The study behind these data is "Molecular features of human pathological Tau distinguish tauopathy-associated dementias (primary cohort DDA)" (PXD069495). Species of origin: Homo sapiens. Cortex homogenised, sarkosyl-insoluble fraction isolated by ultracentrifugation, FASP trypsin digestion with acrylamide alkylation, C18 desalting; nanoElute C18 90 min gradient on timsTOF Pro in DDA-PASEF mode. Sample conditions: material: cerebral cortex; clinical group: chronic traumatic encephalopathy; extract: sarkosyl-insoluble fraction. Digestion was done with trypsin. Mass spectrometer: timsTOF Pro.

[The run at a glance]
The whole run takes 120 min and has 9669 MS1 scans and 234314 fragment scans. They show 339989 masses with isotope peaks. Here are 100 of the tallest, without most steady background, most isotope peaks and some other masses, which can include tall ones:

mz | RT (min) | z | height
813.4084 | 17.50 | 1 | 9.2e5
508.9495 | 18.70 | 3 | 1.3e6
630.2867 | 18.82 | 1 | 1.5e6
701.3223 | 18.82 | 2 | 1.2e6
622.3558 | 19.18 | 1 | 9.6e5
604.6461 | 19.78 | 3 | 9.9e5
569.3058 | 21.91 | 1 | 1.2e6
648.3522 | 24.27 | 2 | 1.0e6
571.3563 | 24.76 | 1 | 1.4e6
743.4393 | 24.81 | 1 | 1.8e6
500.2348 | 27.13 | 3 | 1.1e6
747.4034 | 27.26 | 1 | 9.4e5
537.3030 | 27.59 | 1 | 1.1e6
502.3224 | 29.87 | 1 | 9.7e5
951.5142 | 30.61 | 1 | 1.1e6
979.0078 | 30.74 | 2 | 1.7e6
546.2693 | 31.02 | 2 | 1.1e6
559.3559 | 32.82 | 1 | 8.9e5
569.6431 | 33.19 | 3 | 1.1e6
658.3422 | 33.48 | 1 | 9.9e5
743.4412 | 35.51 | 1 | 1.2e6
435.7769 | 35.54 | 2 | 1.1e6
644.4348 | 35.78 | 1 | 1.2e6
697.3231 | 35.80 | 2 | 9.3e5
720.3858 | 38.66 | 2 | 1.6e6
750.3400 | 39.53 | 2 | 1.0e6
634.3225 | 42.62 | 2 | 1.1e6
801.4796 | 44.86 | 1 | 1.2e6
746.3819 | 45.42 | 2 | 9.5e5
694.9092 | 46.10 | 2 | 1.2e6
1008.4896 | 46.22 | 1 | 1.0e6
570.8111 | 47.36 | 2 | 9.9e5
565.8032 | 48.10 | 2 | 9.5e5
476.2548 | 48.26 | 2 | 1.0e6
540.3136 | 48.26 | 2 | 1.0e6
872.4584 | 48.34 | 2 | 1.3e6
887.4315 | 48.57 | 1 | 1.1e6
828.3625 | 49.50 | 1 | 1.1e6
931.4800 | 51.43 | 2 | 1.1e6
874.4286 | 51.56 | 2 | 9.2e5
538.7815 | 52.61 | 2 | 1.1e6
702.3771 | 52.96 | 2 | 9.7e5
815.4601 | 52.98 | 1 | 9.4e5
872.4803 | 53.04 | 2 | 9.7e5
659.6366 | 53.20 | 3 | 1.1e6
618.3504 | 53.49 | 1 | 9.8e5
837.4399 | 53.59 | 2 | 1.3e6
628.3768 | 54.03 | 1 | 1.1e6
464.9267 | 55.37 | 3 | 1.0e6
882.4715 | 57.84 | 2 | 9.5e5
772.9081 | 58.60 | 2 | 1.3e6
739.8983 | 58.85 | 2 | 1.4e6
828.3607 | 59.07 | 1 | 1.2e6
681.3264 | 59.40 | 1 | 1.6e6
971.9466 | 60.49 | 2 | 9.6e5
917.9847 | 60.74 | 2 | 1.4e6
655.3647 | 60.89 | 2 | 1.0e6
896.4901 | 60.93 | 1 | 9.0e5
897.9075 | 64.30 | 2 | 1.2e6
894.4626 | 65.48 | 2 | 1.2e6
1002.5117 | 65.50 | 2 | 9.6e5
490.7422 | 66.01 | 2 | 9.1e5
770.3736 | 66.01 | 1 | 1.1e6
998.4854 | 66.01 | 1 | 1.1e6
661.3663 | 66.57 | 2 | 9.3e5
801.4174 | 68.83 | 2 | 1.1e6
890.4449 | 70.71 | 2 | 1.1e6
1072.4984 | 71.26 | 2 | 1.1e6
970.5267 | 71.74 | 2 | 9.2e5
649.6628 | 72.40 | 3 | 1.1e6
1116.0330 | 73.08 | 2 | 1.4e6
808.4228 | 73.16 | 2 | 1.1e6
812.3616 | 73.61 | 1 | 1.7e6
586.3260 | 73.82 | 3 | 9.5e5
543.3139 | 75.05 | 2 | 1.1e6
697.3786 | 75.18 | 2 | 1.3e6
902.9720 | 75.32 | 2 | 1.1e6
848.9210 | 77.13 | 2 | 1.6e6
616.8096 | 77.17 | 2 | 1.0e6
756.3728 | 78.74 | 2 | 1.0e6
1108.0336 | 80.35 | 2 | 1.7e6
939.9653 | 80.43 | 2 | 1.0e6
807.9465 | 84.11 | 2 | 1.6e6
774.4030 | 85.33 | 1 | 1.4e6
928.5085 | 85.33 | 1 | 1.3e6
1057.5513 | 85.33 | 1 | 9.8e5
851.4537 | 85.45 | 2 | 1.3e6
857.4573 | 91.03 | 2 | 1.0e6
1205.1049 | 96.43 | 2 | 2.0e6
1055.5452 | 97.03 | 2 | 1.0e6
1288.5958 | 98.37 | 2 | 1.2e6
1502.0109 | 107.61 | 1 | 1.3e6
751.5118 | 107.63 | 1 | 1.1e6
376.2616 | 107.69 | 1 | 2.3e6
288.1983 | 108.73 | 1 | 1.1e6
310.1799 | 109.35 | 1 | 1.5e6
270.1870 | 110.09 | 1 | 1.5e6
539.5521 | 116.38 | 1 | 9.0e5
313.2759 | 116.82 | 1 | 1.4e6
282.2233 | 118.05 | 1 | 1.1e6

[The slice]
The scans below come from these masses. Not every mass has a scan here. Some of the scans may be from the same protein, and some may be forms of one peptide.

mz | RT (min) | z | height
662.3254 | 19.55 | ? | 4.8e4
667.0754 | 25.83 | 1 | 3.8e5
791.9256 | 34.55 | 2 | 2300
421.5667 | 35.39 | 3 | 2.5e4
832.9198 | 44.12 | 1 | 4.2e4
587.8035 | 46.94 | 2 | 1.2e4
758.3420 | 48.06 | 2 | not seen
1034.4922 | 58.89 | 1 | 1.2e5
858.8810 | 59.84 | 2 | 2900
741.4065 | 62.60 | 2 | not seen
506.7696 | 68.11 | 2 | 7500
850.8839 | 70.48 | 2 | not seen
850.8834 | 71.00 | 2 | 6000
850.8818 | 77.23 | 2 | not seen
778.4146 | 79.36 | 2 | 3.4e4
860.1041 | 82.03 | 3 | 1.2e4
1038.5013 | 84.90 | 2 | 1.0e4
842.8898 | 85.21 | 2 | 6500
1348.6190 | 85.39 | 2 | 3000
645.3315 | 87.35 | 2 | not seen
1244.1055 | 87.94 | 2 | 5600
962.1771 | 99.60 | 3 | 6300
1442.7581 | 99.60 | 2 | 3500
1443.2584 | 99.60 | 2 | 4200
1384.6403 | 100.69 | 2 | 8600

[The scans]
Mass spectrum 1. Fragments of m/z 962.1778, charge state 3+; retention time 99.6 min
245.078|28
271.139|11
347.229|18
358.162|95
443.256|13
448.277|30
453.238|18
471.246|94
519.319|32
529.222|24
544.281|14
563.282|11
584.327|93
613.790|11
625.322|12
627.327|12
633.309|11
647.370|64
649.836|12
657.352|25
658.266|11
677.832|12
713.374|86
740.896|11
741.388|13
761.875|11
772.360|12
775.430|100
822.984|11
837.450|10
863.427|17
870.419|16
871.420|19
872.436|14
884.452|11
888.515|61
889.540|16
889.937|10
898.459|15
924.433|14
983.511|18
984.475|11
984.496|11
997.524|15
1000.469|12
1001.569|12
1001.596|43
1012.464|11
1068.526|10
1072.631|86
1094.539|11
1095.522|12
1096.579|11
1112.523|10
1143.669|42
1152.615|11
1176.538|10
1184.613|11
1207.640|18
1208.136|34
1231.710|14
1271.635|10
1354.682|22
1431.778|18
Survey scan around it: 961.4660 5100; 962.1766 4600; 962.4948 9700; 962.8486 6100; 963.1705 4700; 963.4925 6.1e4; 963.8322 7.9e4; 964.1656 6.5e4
Possible peptides:
* DELILEGNDIELVSNSAALIQQATTVK (99%)
Source protein: Large ribosomal subunit protein uL6 (RPL9, P32969)
What each peak is: 245.08: b2 | 347.23: y3 | 358.16: b3 | 448.28: y4 | 453.24: b4-H2O | 471.25: b4 | 519.32: y5 | 584.33: b5 | 647.37: y6 | 713.37: b6 | 775.43: y7 | 884.45: b8 | 888.52: y8 | 1001.60: y9 | 1072.63: y10 | 1094.54: b10-H2O | 1095.52: b10-NH3 | 1143.67: y11 | 1207.64: y23^2+ | 1208.14: y23^2+ 13C | 1354.68: b12 | 1431.78: y14

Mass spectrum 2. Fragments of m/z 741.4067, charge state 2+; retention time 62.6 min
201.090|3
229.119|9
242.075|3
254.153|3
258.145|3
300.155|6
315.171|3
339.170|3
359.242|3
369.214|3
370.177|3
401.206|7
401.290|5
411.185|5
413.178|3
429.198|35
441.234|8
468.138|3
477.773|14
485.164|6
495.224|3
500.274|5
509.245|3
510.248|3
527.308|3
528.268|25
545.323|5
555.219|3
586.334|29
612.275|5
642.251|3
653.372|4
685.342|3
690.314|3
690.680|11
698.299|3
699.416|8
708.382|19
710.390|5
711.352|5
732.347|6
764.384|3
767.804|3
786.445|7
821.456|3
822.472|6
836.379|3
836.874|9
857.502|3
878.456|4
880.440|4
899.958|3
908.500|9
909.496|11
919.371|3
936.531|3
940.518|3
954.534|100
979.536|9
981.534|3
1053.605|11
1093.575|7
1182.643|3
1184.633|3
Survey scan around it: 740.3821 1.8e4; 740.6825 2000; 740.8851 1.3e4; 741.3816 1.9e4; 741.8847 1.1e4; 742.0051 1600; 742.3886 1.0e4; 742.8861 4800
Possible peptides:
* DLAEVPASIPVNTR (99%)
Source protein: Leucine-rich repeat-containing protein 4B (LRRC4B, Q9NT99)
What each peak is: 229.12: b2 | 300.16: b3 | 369.21: int. PASI | 401.21: a4 | 411.19: b4-H2O | 429.20: b4 | 477.77: y9^2+ | 500.27: a5 | 510.25: b5-H2O | 527.31: y10^2+ | 528.27: b5 | 586.33: y5 | 699.42: y6 | 786.45: y7 | 878.46: b9-H2O | 936.53: y9-H2O | 954.53: y9 | 1053.61: y10 | 1182.64: y11

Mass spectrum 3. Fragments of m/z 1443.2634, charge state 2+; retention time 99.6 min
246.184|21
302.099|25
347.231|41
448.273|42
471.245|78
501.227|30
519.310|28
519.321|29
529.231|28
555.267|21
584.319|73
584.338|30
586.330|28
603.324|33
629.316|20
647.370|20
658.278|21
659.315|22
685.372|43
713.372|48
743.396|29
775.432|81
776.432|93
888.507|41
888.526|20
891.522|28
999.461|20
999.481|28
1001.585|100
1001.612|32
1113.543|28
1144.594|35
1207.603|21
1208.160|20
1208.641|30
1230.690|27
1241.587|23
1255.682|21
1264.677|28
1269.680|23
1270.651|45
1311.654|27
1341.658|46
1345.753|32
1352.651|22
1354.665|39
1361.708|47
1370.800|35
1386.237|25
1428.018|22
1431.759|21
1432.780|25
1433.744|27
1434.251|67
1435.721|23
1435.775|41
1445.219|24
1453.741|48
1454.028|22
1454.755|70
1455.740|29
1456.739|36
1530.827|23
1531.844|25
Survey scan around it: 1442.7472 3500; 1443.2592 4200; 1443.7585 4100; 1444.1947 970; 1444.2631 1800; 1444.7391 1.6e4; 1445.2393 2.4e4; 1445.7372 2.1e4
Against scan 1, the neutral mass is about 1.00 Da heavier. Recurring here: scan 1's b12, y3, y4, y5, y6, y7, y8 and y9. Shifted by that mass: that scan's y14 to 1432.78.
Possible peptides:
* DELILEGNDIELVSN[Deamidated]SAALIQQATTVK (80%)
* DELILEGNDIELVSNSAALIQQATTVK at M+1 (15%)
Source protein: Large ribosomal subunit protein uL6 (RPL9, P32969)
What each peak is under the best match: 246.18: y2 | 347.23: y3 | 448.27: y4 | 471.25: b4 | 519.31: y5 | 584.34: b5 | 647.37: y6 | 685.37: a6 | 713.37: b6 | 775.43: y7 | 888.51: y8 | 999.46: b9 | 1001.61: y9 | 1230.69: y12 | 1241.59: b11 | 1255.68: y24-H2O^2+ | 1264.68: y24^2+ | 1345.75: y13 | 1354.67: b12 | 1432.78: y14 | 1434.25: precursor-H2O^2+ | 1435.72: b13-H2O | 1453.74: b13 | 1454.76: b13 13C | 1531.84: y15

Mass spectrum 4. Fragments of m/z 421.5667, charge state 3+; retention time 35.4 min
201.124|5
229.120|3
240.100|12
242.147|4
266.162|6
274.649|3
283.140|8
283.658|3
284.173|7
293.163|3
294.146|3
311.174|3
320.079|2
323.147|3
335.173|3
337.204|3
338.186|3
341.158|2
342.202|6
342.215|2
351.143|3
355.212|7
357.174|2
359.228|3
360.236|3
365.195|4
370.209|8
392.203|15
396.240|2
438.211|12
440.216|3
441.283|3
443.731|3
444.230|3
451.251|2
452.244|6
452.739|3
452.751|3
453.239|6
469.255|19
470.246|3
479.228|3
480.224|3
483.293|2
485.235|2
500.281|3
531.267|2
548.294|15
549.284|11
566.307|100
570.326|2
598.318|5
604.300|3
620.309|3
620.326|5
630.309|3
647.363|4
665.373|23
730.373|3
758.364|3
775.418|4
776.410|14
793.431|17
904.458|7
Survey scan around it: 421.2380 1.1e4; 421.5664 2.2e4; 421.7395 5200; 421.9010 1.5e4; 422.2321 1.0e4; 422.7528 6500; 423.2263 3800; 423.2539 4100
Possible peptides:
* DLLQQVPNAHK (99%)
Source protein: Kinesin-like protein KIF21A (KIF21A, Q7Z4S6)
What each peak is: 201.12: a2 | 229.12: b2 | 266.16: y2-H2O | 283.14: int. PNA | 283.66: y5^2+ | 284.17: y2 | 311.17: int. VPN | 323.15: int. NAH | 338.19: y3-NH3 | 342.20: b3 | 355.21: y3 | 370.21: int. LQQ | 452.24: b4-H2O | 452.74: y8-NH3^2+ | 453.24: b4-NH3 | 469.26: y4 | 483.29: int. LLQQ | 549.28: y5-NH3 | 566.31: y5 | 570.33: a5 | 598.32: b5 | 665.37: y6 | 776.41: y7-NH3 | 793.43: y7 | 904.46: y8-NH3

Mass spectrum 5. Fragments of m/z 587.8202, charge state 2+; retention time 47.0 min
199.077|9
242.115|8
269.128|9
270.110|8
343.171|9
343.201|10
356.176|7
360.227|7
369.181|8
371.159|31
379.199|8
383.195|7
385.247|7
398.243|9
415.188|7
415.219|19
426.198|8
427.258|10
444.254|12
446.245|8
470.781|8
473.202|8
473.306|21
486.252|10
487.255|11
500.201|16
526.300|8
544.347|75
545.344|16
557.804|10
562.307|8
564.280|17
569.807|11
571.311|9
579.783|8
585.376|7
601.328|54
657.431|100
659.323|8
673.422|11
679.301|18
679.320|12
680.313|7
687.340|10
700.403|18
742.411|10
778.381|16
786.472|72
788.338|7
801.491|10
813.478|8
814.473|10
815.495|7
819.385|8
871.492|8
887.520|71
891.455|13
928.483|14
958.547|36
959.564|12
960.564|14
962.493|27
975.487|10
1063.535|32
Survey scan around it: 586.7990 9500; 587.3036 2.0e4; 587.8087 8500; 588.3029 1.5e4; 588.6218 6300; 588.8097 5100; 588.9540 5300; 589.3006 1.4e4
Possible peptides:
* DTATEIAINVK (99%)
Source protein: Diacylglycerol kinase eta (DGKH, Q86XP1)
What each peak is: 270.11: b3-H2O | 343.20: y3-NH3 | 360.23: y3 | 371.16: b4-H2O | 415.22: int. ATEI | 427.26: int. EIAI | 470.78: y9-H2O^2+ | 473.31: y4 | 500.20: b5-H2O | 544.35: y5 | 657.43: y6 | 786.47: y7 | 887.52: y8 | 958.55: y9

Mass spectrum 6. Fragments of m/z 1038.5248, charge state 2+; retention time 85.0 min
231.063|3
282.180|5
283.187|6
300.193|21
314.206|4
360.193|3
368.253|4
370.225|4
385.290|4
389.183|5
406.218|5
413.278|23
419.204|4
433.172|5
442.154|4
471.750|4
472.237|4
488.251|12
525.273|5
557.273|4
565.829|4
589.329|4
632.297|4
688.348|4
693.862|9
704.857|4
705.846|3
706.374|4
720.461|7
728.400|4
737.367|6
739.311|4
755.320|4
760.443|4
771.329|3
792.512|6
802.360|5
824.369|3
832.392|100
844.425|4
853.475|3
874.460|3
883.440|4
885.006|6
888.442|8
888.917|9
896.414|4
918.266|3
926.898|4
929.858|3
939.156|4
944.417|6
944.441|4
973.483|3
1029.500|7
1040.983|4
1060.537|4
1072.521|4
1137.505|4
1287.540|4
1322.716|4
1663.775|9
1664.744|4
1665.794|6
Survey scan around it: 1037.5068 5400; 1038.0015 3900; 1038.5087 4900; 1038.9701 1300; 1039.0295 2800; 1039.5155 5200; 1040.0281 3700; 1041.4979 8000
Possible peptides:
* VSIIPPIALNSTDSDGFC[Propionamide]R (60%)
* something else (40%)
Source protein: Diacylglycerol kinase eta (DGKH, Q86XP1), if the peptide is right
What each peak is: 282.18: b3-H2O | 300.19: b3 | 314.21: int. SII | 413.28: b4 | 720.46: b7 | 755.32: y6 | 832.39: y15^2+ | 888.92: y16^2+ | 1663.78: y15

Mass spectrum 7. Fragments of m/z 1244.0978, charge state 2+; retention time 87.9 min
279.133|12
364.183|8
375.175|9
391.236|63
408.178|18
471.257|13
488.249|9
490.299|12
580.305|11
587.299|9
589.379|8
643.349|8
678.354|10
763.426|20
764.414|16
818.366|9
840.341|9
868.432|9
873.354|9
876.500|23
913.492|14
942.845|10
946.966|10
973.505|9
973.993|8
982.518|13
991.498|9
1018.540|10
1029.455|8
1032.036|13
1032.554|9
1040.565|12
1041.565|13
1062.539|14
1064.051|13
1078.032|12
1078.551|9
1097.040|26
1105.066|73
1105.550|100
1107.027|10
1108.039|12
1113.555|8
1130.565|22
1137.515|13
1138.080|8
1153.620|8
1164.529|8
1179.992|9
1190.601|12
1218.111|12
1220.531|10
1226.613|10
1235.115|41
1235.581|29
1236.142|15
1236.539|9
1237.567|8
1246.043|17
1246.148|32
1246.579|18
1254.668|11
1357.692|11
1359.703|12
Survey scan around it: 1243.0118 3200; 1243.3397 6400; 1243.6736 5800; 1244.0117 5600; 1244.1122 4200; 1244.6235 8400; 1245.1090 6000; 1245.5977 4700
Possible peptides:
* NYPLNSESDNVTNYIC[Propionamide]VVPFK (99%)
Source protein: Vezatin (VEZT, Q9HBM0)
What each peak is: 375.18: b3 | 391.24: y3 | 488.25: b4 | 490.30: y4 | 589.38: y5 | 763.43: y6 | 818.37: b7 | 876.50: y7 | 1097.04: y19-NH3^2+ | 1105.55: y19^2+ | 1153.62: y9 | 1235.12: precursor-H2O^2+ | 1235.58: precursor-NH3^2+ | 1254.67: y10

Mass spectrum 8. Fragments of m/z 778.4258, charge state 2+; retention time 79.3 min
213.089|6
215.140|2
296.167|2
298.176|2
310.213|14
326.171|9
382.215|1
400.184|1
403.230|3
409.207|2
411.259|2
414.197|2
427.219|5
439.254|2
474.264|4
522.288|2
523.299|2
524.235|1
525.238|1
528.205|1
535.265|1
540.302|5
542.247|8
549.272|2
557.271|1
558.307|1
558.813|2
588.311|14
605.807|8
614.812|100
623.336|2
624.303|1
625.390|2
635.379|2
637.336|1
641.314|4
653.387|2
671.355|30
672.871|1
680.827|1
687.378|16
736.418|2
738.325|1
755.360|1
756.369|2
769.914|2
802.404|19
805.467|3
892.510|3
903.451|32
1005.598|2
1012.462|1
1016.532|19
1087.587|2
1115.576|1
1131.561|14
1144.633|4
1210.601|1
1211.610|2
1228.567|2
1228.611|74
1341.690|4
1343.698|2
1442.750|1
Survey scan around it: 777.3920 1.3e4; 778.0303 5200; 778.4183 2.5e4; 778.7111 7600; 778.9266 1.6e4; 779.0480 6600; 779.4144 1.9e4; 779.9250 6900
Possible peptides:
* ITIPDLTDVNAIDR (99%)
Source protein: Gamma-aminobutyric acid receptor subunit beta-2 (GABRB2, P47870)
What each peak is: 215.14: b2 | 310.21: b3-H2O | 326.17: int. IPD | 400.18: int. DVNA | 403.23: y3 | 414.20: int. NAID | 427.22: int. TIPD | 439.25: int. IPDL | 474.26: y4 | 522.29: b5-H2O | 540.30: b5 | 542.25: int. PDLTD | 588.31: y5 | 605.81: y11-H2O^2+ | 614.81: y11^2+ | 625.39: a6 | 635.38: b6-H2O | 641.31: int. PDLTDV | 653.39: b6 | 671.36: y12^2+ | 687.38: y6 | 736.42: b7-H2O | 769.91: precursor-NH3^2+ | 802.40: y7 | 903.45: y8 | 1016.53: y9 | 1131.56: y10 | 1210.60: y11-H2O | 1211.61: y11-H2O 13C | 1228.61: y11 | 1341.69: y12 | 1442.75: y13

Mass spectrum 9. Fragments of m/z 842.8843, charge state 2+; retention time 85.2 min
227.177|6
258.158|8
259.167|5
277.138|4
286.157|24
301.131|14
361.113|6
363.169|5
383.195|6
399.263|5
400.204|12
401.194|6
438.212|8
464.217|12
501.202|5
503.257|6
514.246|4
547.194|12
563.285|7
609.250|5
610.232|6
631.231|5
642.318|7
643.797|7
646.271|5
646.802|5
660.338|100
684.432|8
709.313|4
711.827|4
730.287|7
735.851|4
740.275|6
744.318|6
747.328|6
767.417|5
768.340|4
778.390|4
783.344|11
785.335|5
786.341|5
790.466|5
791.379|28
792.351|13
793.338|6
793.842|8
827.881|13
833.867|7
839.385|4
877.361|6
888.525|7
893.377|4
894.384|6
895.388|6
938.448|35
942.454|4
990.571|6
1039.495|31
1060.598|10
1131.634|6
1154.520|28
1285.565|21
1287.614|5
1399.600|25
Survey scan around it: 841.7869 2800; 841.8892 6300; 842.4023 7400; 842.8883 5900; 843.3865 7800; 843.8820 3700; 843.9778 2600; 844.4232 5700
Possible peptides:
* VWNMDTFMPVGEMK (99%)
Source protein: Kinesin-like protein KIF21A (KIF21A, Q7Z4S6)
What each peak is: 258.16: a2 | 286.16: b2 | 301.13: int. WN | 383.20: int. PVGE | 400.20: b3 | 464.22: y4 | 547.19: int. WNMD | 563.29: y5 | 646.27: b5 | 660.34: y6 | 730.29: b6-NH3 | 791.38: y7 | 793.34: y13^2+ | 793.84: y13^2+ 13C | 833.87: precursor-H2O^2+ | 877.36: b7-NH3 | 894.38: b7 | 895.39: b7 13C | 938.45: y8 | 1039.50: y9 | 1154.52: y10 | 1285.57: y11 | 1399.60: y12

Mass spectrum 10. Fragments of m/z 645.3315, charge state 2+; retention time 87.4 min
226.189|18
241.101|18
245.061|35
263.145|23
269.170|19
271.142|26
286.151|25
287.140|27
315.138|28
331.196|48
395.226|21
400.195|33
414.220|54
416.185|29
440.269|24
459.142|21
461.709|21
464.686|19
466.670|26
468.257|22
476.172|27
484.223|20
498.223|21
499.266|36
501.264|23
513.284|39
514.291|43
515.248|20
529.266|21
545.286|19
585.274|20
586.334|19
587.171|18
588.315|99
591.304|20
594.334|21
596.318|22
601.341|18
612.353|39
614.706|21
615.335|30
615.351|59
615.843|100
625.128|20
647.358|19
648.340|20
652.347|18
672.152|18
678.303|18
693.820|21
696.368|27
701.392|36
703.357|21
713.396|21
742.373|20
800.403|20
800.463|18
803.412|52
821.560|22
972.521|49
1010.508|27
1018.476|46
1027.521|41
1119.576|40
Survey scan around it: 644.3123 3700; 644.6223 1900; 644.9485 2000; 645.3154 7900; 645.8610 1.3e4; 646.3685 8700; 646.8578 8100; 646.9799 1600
Possible peptides:
* VWNLVTGQEIM (99%)
Source protein: Kinesin-like protein KIF21A (KIF21A, Q7Z4S6)
What each peak is: 263.15: y2 | 286.15: b2 | 400.20: b3 | 513.28: b4 | 594.33: b5-H2O | 612.35: b5 | 678.30: y6 | 696.37: b6-NH3 | 713.40: b6 | 1010.51: b9-NH3 | 1027.52: b9

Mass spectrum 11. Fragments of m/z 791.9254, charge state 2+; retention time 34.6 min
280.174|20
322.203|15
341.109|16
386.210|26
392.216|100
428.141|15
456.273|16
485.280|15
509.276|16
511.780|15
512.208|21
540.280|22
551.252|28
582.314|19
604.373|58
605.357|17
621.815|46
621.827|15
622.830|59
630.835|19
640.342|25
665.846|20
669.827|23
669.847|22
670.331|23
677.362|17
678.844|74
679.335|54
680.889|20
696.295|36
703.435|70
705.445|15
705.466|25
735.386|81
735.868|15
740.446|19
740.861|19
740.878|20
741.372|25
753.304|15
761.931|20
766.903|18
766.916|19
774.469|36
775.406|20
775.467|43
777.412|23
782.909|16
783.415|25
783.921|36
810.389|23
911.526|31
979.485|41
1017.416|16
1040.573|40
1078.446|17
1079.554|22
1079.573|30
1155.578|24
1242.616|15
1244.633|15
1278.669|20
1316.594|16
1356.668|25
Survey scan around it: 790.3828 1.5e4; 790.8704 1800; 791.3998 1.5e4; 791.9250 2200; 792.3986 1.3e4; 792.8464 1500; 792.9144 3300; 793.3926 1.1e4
Possible peptides:
* ILNSDEHAVVISSAK (99%)
Source protein: Diacylglycerol kinase eta (DGKH, Q86XP1)
What each peak is: 392.22: y4 | 456.27: y9^2+ | 511.78: y10-H2O^2+ | 604.37: y6 | 621.82: y12^2+ | 630.84: b12-H2O^2+ | 669.83: y13-H2O^2+ | 670.33: y13-NH3^2+ | 678.84: y13^2+ | 703.44: y7 | 735.39: y14^2+ | 774.47: y8 | 782.91: precursor-H2O^2+ | 783.42: precursor-NH3^2+ | 783.92: precursor-NH3^2+ 13C | 911.53: y9 | 979.49: b9 | 1040.57: y10 | 1155.58: y11 | 1242.62: y12 | 1278.67: b12 | 1356.67: y13

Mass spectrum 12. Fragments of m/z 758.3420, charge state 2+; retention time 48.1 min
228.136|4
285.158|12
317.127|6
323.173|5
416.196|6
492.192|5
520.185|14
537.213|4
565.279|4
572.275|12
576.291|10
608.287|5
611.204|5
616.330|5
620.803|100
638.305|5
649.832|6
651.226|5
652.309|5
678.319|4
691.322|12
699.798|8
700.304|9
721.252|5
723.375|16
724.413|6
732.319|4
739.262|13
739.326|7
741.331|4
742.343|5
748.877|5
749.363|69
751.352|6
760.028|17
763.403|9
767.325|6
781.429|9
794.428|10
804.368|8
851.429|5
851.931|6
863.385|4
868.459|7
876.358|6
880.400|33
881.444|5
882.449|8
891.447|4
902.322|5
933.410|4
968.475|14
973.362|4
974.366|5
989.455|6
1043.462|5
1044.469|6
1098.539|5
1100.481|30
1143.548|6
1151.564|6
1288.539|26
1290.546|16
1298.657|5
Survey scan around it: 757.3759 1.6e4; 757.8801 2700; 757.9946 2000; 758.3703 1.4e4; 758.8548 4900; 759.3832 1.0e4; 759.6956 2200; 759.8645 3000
Possible peptides:
* VQGMGYMPSASMTR (99%)
Source protein: Protein NDRG1 (NDRG1, Q92597)
What each peak is: 228.14: b2 | 285.16: b3 | 317.13: int. QGM | 416.20: b4 | 565.28: y5 | 652.31: y6 | 699.80: y13-H2O^2+ | 700.30: y13-NH3^2+ | 739.33: a7 | 749.36: y7 | 767.33: b7 | 863.39: y8-NH3 | 880.40: y8 | 933.41: b9-H2O | 1043.46: y9 | 1044.47: y9 13C | 1100.48: y10 | 1288.54: y12

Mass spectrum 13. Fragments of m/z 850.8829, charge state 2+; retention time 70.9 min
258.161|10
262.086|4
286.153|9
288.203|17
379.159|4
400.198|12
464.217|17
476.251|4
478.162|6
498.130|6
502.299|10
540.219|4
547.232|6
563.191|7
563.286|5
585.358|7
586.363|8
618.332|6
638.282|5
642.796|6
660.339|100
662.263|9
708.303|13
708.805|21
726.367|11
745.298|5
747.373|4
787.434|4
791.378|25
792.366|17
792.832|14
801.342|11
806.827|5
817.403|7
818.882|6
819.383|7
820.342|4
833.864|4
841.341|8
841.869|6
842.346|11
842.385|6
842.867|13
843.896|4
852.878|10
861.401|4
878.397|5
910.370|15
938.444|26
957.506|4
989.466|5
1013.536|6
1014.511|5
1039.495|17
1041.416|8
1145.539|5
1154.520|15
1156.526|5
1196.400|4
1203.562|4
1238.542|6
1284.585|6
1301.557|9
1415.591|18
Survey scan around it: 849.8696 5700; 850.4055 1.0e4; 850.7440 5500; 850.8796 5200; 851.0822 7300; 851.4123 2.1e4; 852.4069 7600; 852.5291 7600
Compared with scan 9, this peptide measures about 16.00 Da heavier. The peaks in common include that scan's b3, y4, y5, y6, y7, y8, y9 and y10. Shifted by that mass, divided by the ion's charge: scan 9's b5 to 662.26, b7 to 910.37, y11 to 1301.56, y12 to 1415.59, y13^2+ to 801.34.
Possible peptides:
* VWNM[Oxidation]DTFMPVGEMK (99%)
Source protein: Kinesin-like protein KIF21A (KIF21A, Q7Z4S6)
What each peak is: 258.16: a2 | 262.09: int. NM[Oxidation] | 286.15: b2 | 400.20: b3 | 464.22: y4 | 478.16: int. NM[Oxidation]DT | 547.23: b4 | 563.19: int. WNM[Oxidation]D | 563.29: y5 | 660.34: y6 | 662.26: b5 | 708.30: y12^2+ | 708.81: y12^2+ 13C | 745.30: b6-H2O | 791.38: y7 | 792.83: y13-NH3^2+ | 801.34: y13^2+ | 818.88: precursor-CH4SO^2+ | 819.38: precursor-CH4SO^2+ 13C | 841.87: precursor-H2O^2+ | 910.37: b7 | 938.44: y8 | 1039.50: y9 | 1041.42: b8 | 1154.52: y10 | 1301.56: y11 | 1415.59: y12

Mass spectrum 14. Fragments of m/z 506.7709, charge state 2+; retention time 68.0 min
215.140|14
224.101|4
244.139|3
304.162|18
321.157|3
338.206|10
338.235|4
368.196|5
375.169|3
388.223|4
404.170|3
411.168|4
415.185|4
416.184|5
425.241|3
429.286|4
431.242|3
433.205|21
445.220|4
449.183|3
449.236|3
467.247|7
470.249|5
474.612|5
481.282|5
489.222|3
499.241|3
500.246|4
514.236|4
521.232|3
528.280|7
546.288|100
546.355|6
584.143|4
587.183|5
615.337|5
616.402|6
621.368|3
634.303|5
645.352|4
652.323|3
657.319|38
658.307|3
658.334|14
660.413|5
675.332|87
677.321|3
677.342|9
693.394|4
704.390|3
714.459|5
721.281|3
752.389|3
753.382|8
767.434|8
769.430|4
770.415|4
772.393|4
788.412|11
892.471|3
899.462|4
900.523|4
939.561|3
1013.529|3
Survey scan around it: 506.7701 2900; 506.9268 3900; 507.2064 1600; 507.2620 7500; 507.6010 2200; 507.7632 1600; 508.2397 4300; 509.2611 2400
Possible peptides:
* LE[Dehydrated]IEEIER (80%)
* something else (20%)
Source protein: Titin (TTN, Q8WZ42), if the peptide is right
What each peak is: 304.16: y2 | 338.21: b3 | 449.24: b4-H2O | 467.25: b4 | 528.28: y4-H2O | 546.29: y4 | 657.32: y5-H2O | 658.31: y5-NH3 | 675.33: y5 | 770.42: y6-H2O | 788.41: y6 | 899.46: y7

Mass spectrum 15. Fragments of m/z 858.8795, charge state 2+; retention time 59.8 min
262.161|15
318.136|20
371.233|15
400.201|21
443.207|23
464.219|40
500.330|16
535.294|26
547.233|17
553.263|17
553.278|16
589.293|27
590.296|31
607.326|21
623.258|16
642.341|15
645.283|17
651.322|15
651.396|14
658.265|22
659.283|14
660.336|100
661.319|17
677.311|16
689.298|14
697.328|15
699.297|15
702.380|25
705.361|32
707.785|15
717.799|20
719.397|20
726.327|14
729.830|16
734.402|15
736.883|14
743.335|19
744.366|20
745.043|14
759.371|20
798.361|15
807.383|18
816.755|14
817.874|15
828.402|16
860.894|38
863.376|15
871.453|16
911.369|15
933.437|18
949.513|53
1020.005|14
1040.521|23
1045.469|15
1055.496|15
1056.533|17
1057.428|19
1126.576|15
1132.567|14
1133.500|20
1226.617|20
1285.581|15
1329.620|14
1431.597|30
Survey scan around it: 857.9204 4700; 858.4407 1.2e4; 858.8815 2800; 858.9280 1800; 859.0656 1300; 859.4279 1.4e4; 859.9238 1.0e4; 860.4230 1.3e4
Against scan 13, this peptide measures about 15.99 Da heavier. Shared peaks include scan 13's b3, b4, y4 and y6. Shifted by that mass: that scan's b8 to 1057.43, y7 to 807.38, y9 to 1055.50, y12 to 1431.60.
Possible peptides:
* VWNM[Oxidation]DTFM[Oxidation]PVGEMK (99%)
Source protein: Kinesin-like protein KIF21A (KIF21A, Q7Z4S6)
What each peak is: 400.20: b3 | 464.22: y4 | 547.23: b4 | 642.34: y6-H2O | 659.28: y11^2+ | 660.34: y6 | 707.79: y12-NH3^2+ | 807.38: y7 | 1055.50: y9 | 1057.43: b8 | 1431.60: y12

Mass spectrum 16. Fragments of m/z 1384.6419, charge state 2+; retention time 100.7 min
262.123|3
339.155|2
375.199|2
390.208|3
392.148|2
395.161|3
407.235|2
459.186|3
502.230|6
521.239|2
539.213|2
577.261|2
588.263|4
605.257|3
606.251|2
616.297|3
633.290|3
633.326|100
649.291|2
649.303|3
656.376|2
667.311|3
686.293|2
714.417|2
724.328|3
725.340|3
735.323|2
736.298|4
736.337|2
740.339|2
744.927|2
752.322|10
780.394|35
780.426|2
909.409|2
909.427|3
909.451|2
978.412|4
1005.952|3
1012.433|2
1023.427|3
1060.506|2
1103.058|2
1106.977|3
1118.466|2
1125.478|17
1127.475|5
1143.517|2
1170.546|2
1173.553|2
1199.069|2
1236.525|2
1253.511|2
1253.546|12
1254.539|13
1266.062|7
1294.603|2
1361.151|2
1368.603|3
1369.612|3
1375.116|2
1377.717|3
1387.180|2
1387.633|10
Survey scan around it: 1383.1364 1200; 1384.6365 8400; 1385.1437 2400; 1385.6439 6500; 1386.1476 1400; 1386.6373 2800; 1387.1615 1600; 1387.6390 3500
Possible peptides: unidentified

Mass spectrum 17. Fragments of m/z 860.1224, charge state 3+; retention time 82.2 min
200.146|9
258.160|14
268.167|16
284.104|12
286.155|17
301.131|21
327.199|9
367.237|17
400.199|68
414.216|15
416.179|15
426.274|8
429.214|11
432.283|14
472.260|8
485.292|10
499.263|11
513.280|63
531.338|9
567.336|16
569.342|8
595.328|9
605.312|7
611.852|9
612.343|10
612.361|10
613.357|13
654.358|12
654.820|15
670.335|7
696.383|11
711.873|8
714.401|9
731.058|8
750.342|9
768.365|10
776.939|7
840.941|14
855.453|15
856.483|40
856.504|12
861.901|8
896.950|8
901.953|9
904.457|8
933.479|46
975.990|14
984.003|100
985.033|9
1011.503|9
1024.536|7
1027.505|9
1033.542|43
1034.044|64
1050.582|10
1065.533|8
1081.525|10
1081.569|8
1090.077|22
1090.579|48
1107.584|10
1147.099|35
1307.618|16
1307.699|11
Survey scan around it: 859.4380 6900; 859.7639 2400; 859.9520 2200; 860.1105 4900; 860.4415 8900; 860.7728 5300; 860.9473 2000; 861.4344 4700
Compared with scan 10, this peptide measures about 1288.70 Da heavier. Shared peaks include scan 10's b2, b3, b4, b5 and b9.
Possible peptides:
* VWNLVTGQEIMSLGGHPNNVVSVK (99%)
Source protein: Kinesin-like protein KIF21A (KIF21A, Q7Z4S6)
What each peak is: 258.16: a2 | 286.16: b2 | 301.13: int. WN | 327.20: int. NLV | 400.20: b3 | 414.22: int. WNL | 416.18: int. TGQE | 432.28: y4 | 513.28: b4 | 595.33: b5-NH3 | 612.34: b5 | 654.36: y13^2+ | 696.38: b6-NH3 | 840.94: y16^2+ | 856.48: y8 | 901.95: b17-NH3^2+ | 933.48: y18^2+ | 984.00: y19^2+ | 1024.54: y20-H2O^2+ | 1027.51: b9 | 1033.54: y20^2+ | 1034.04: y20^2+ 13C | 1050.58: y10 | 1065.53: b20-NH3^2+ | 1081.57: y21-NH3^2+ | 1090.08: y21^2+ | 1090.58: y11-NH3 | 1107.58: y11 | 1147.10: y22^2+ | 1307.70: y13

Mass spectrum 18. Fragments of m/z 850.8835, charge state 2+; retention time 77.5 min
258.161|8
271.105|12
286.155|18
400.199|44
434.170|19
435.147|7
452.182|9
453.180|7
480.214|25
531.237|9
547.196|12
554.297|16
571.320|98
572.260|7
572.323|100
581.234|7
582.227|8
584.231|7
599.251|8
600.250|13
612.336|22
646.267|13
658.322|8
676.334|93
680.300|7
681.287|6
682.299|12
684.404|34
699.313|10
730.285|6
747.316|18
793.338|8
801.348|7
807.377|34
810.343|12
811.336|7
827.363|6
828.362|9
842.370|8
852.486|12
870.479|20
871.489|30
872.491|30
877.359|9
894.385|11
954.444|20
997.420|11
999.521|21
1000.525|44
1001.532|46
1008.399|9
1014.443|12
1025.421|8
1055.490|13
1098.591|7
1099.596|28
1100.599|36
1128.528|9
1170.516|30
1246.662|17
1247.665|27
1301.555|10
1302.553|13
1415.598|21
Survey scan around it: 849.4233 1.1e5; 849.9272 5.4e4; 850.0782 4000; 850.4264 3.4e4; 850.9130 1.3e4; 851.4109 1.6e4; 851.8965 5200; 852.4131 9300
The same precursor as scan 13, but 7 min later. A modification may sit on another residue here, which would move the fragments between the two sites. The peaks in common include scan 13's b2, b3, y11, y12 and y13^2+.
Possible peptides:
* VWNMDTFMPVGEM[Oxidation]K (99%)
Source protein: Kinesin-like protein KIF21A (KIF21A, Q7Z4S6)
What each peak is: 258.16: a2 | 286.16: b2 | 400.20: b3 | 480.21: y4 | 531.24: b4 | 547.20: int. WNMD | 612.34: y6-CH4SO | 646.27: b5 | 658.32: y6-H2O | 676.33: y6 | 730.29: b6-NH3 | 747.32: b6 | 801.35: y13^2+ | 807.38: y7 | 842.37: precursor-NH3^2+ | 877.36: b7-NH3 | 894.39: b7 | 954.44: y8 | 1008.40: b8-NH3 | 1025.42: b8 | 1055.49: y9 | 1170.52: y10 | 1301.56: y11 | 1302.55: y11 13C | 1415.60: y12

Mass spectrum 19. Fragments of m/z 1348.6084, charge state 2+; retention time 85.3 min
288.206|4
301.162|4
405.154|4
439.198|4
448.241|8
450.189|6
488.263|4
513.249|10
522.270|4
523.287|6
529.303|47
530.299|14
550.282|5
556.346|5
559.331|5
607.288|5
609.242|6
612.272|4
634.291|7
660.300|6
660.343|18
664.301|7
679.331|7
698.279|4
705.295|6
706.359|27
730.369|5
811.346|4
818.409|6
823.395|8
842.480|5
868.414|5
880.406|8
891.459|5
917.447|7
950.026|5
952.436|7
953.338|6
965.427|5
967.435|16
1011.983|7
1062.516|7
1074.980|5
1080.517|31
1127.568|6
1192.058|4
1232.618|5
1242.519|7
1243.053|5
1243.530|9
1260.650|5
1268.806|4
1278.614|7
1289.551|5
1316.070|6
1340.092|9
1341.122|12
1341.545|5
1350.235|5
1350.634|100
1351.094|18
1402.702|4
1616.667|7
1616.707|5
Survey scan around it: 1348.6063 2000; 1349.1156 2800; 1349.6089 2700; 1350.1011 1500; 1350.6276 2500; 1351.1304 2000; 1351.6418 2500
Possible peptides:
* VLYC[Propionamide]GVC[Propionamide]SLPTEYC[Propionamide]EYMPDVAK (99%)
Source protein: Density-regulated protein (DENR, O43583)
What each peak is: 529.30: y5 | 607.29: b5 | 660.34: y6 | 706.36: b6 | 823.40: y7 | 880.41: b7 | 952.44: y8 | 967.44: b8 | 1062.52: b9-H2O | 1080.52: b9 | 1242.52: y20^2+ | 1278.61: b11 | 1289.55: y10 | 1340.09: precursor-NH3^2+ | 1616.71: y13

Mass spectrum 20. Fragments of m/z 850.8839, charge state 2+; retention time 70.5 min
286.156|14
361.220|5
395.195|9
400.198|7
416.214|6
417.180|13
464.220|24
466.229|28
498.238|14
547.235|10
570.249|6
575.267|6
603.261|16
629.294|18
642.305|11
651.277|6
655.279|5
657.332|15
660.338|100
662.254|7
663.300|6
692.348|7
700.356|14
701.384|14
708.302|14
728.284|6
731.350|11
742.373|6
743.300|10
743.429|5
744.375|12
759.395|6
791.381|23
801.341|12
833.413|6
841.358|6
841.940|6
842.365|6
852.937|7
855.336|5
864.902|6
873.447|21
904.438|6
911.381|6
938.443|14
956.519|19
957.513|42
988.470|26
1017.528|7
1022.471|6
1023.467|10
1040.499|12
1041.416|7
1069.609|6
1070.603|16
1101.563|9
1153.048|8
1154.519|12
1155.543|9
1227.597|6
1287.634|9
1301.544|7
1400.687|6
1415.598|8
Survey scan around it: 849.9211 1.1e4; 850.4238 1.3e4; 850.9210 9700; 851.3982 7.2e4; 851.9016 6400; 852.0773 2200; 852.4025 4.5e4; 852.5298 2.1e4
The same precursor as scan 18, but 7 min earlier. A modification may sit on another residue here, which would move the fragments between the two sites. Shared peaks include that scan's b2, b3, y11, y12 and y13^2+.
Possible peptides:
* VWNM[Oxidation]DTFMPVGEMK (99%)
Source protein: Kinesin-like protein KIF21A (KIF21A, Q7Z4S6)
What each peak is: 286.16: b2 | 400.20: b3 | 417.18: int. VGEM | 464.22: y4 | 547.24: b4 | 651.28: y11^2+ | 660.34: y6 | 662.25: b5 | 708.30: y12^2+ | 791.38: y7 | 801.34: y13^2+ | 842.37: precursor-NH3^2+ | 938.44: y8 | 1022.47: y9-NH3 | 1041.42: b8 | 1154.52: y10 | 1301.54: y11 | 1415.60: y12

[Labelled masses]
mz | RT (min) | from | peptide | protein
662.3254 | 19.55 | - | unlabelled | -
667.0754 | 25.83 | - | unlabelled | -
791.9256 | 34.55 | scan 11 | ILNSDEHAVVISSAK | DGKH
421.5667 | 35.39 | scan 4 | DLLQQVPNAHK | KIF21A
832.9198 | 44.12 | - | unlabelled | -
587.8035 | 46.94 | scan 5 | DTATEIAINVK | DGKH
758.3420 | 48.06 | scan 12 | VQGMGYMPSASMTR | NDRG1
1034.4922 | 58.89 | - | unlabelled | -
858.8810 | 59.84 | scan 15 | VWNM[Oxidation]DTFM[Oxidation]PVGEMK | KIF21A
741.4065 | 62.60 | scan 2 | DLAEVPASIPVNTR | LRRC4B
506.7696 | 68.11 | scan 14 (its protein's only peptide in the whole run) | LE[Dehydrated]IEEIER (uncertain) | TTN, if the peptide is right (rests on one peptide)
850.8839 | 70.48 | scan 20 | VWNM[Oxidation]DTFMPVGEMK | KIF21A
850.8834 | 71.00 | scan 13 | VWNM[Oxidation]DTFMPVGEMK | KIF21A
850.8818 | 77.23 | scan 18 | VWNMDTFMPVGEM[Oxidation]K | KIF21A
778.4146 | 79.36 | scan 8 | ITIPDLTDVNAIDR | GABRB2
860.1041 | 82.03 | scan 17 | VWNLVTGQEIMSLGGHPNNVVSVK | KIF21A
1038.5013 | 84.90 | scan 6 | VSIIPPIALNSTDSDGFC[Propionamide]R (uncertain) | DGKH, if the peptide is right
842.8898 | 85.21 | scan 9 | VWNMDTFMPVGEMK | KIF21A
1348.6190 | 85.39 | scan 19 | VLYC[Propionamide]GVC[Propionamide]SLPTEYC[Propionamide]EYMPDVAK | DENR
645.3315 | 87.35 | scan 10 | VWNLVTGQEIM | KIF21A
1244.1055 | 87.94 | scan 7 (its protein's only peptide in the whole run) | NYPLNSESDNVTNYIC[Propionamide]VVPFK | VEZT (rests on one peptide)
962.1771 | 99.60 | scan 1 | DELILEGNDIELVSNSAALIQQATTVK | RPL9
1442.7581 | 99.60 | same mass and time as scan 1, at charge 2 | DELILEGNDIELVSNSAALIQQATTVK | RPL9
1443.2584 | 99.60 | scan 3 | DELILEGNDIELVSN[Deamidated]SAALIQQATTVK (uncertain) | RPL9
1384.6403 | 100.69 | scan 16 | unlabelled | -

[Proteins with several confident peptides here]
- Scans 4, 9, 10, 13, 15, 17, 18 and 20: 4 peptides of Kinesin-like protein KIF21A (KIF21A, Q7Z4S6). These scans cover residues 1371-1394, 1574-1584 and 1610-1623 of its 1674 residues.
- Scans 5 and 11: 2 peptides of Diacylglycerol kinase eta (DGKH, Q86XP1). These scans cover residues 499-513 and 1045-1055 of its 1220 residues. Scan 6 may belong here too.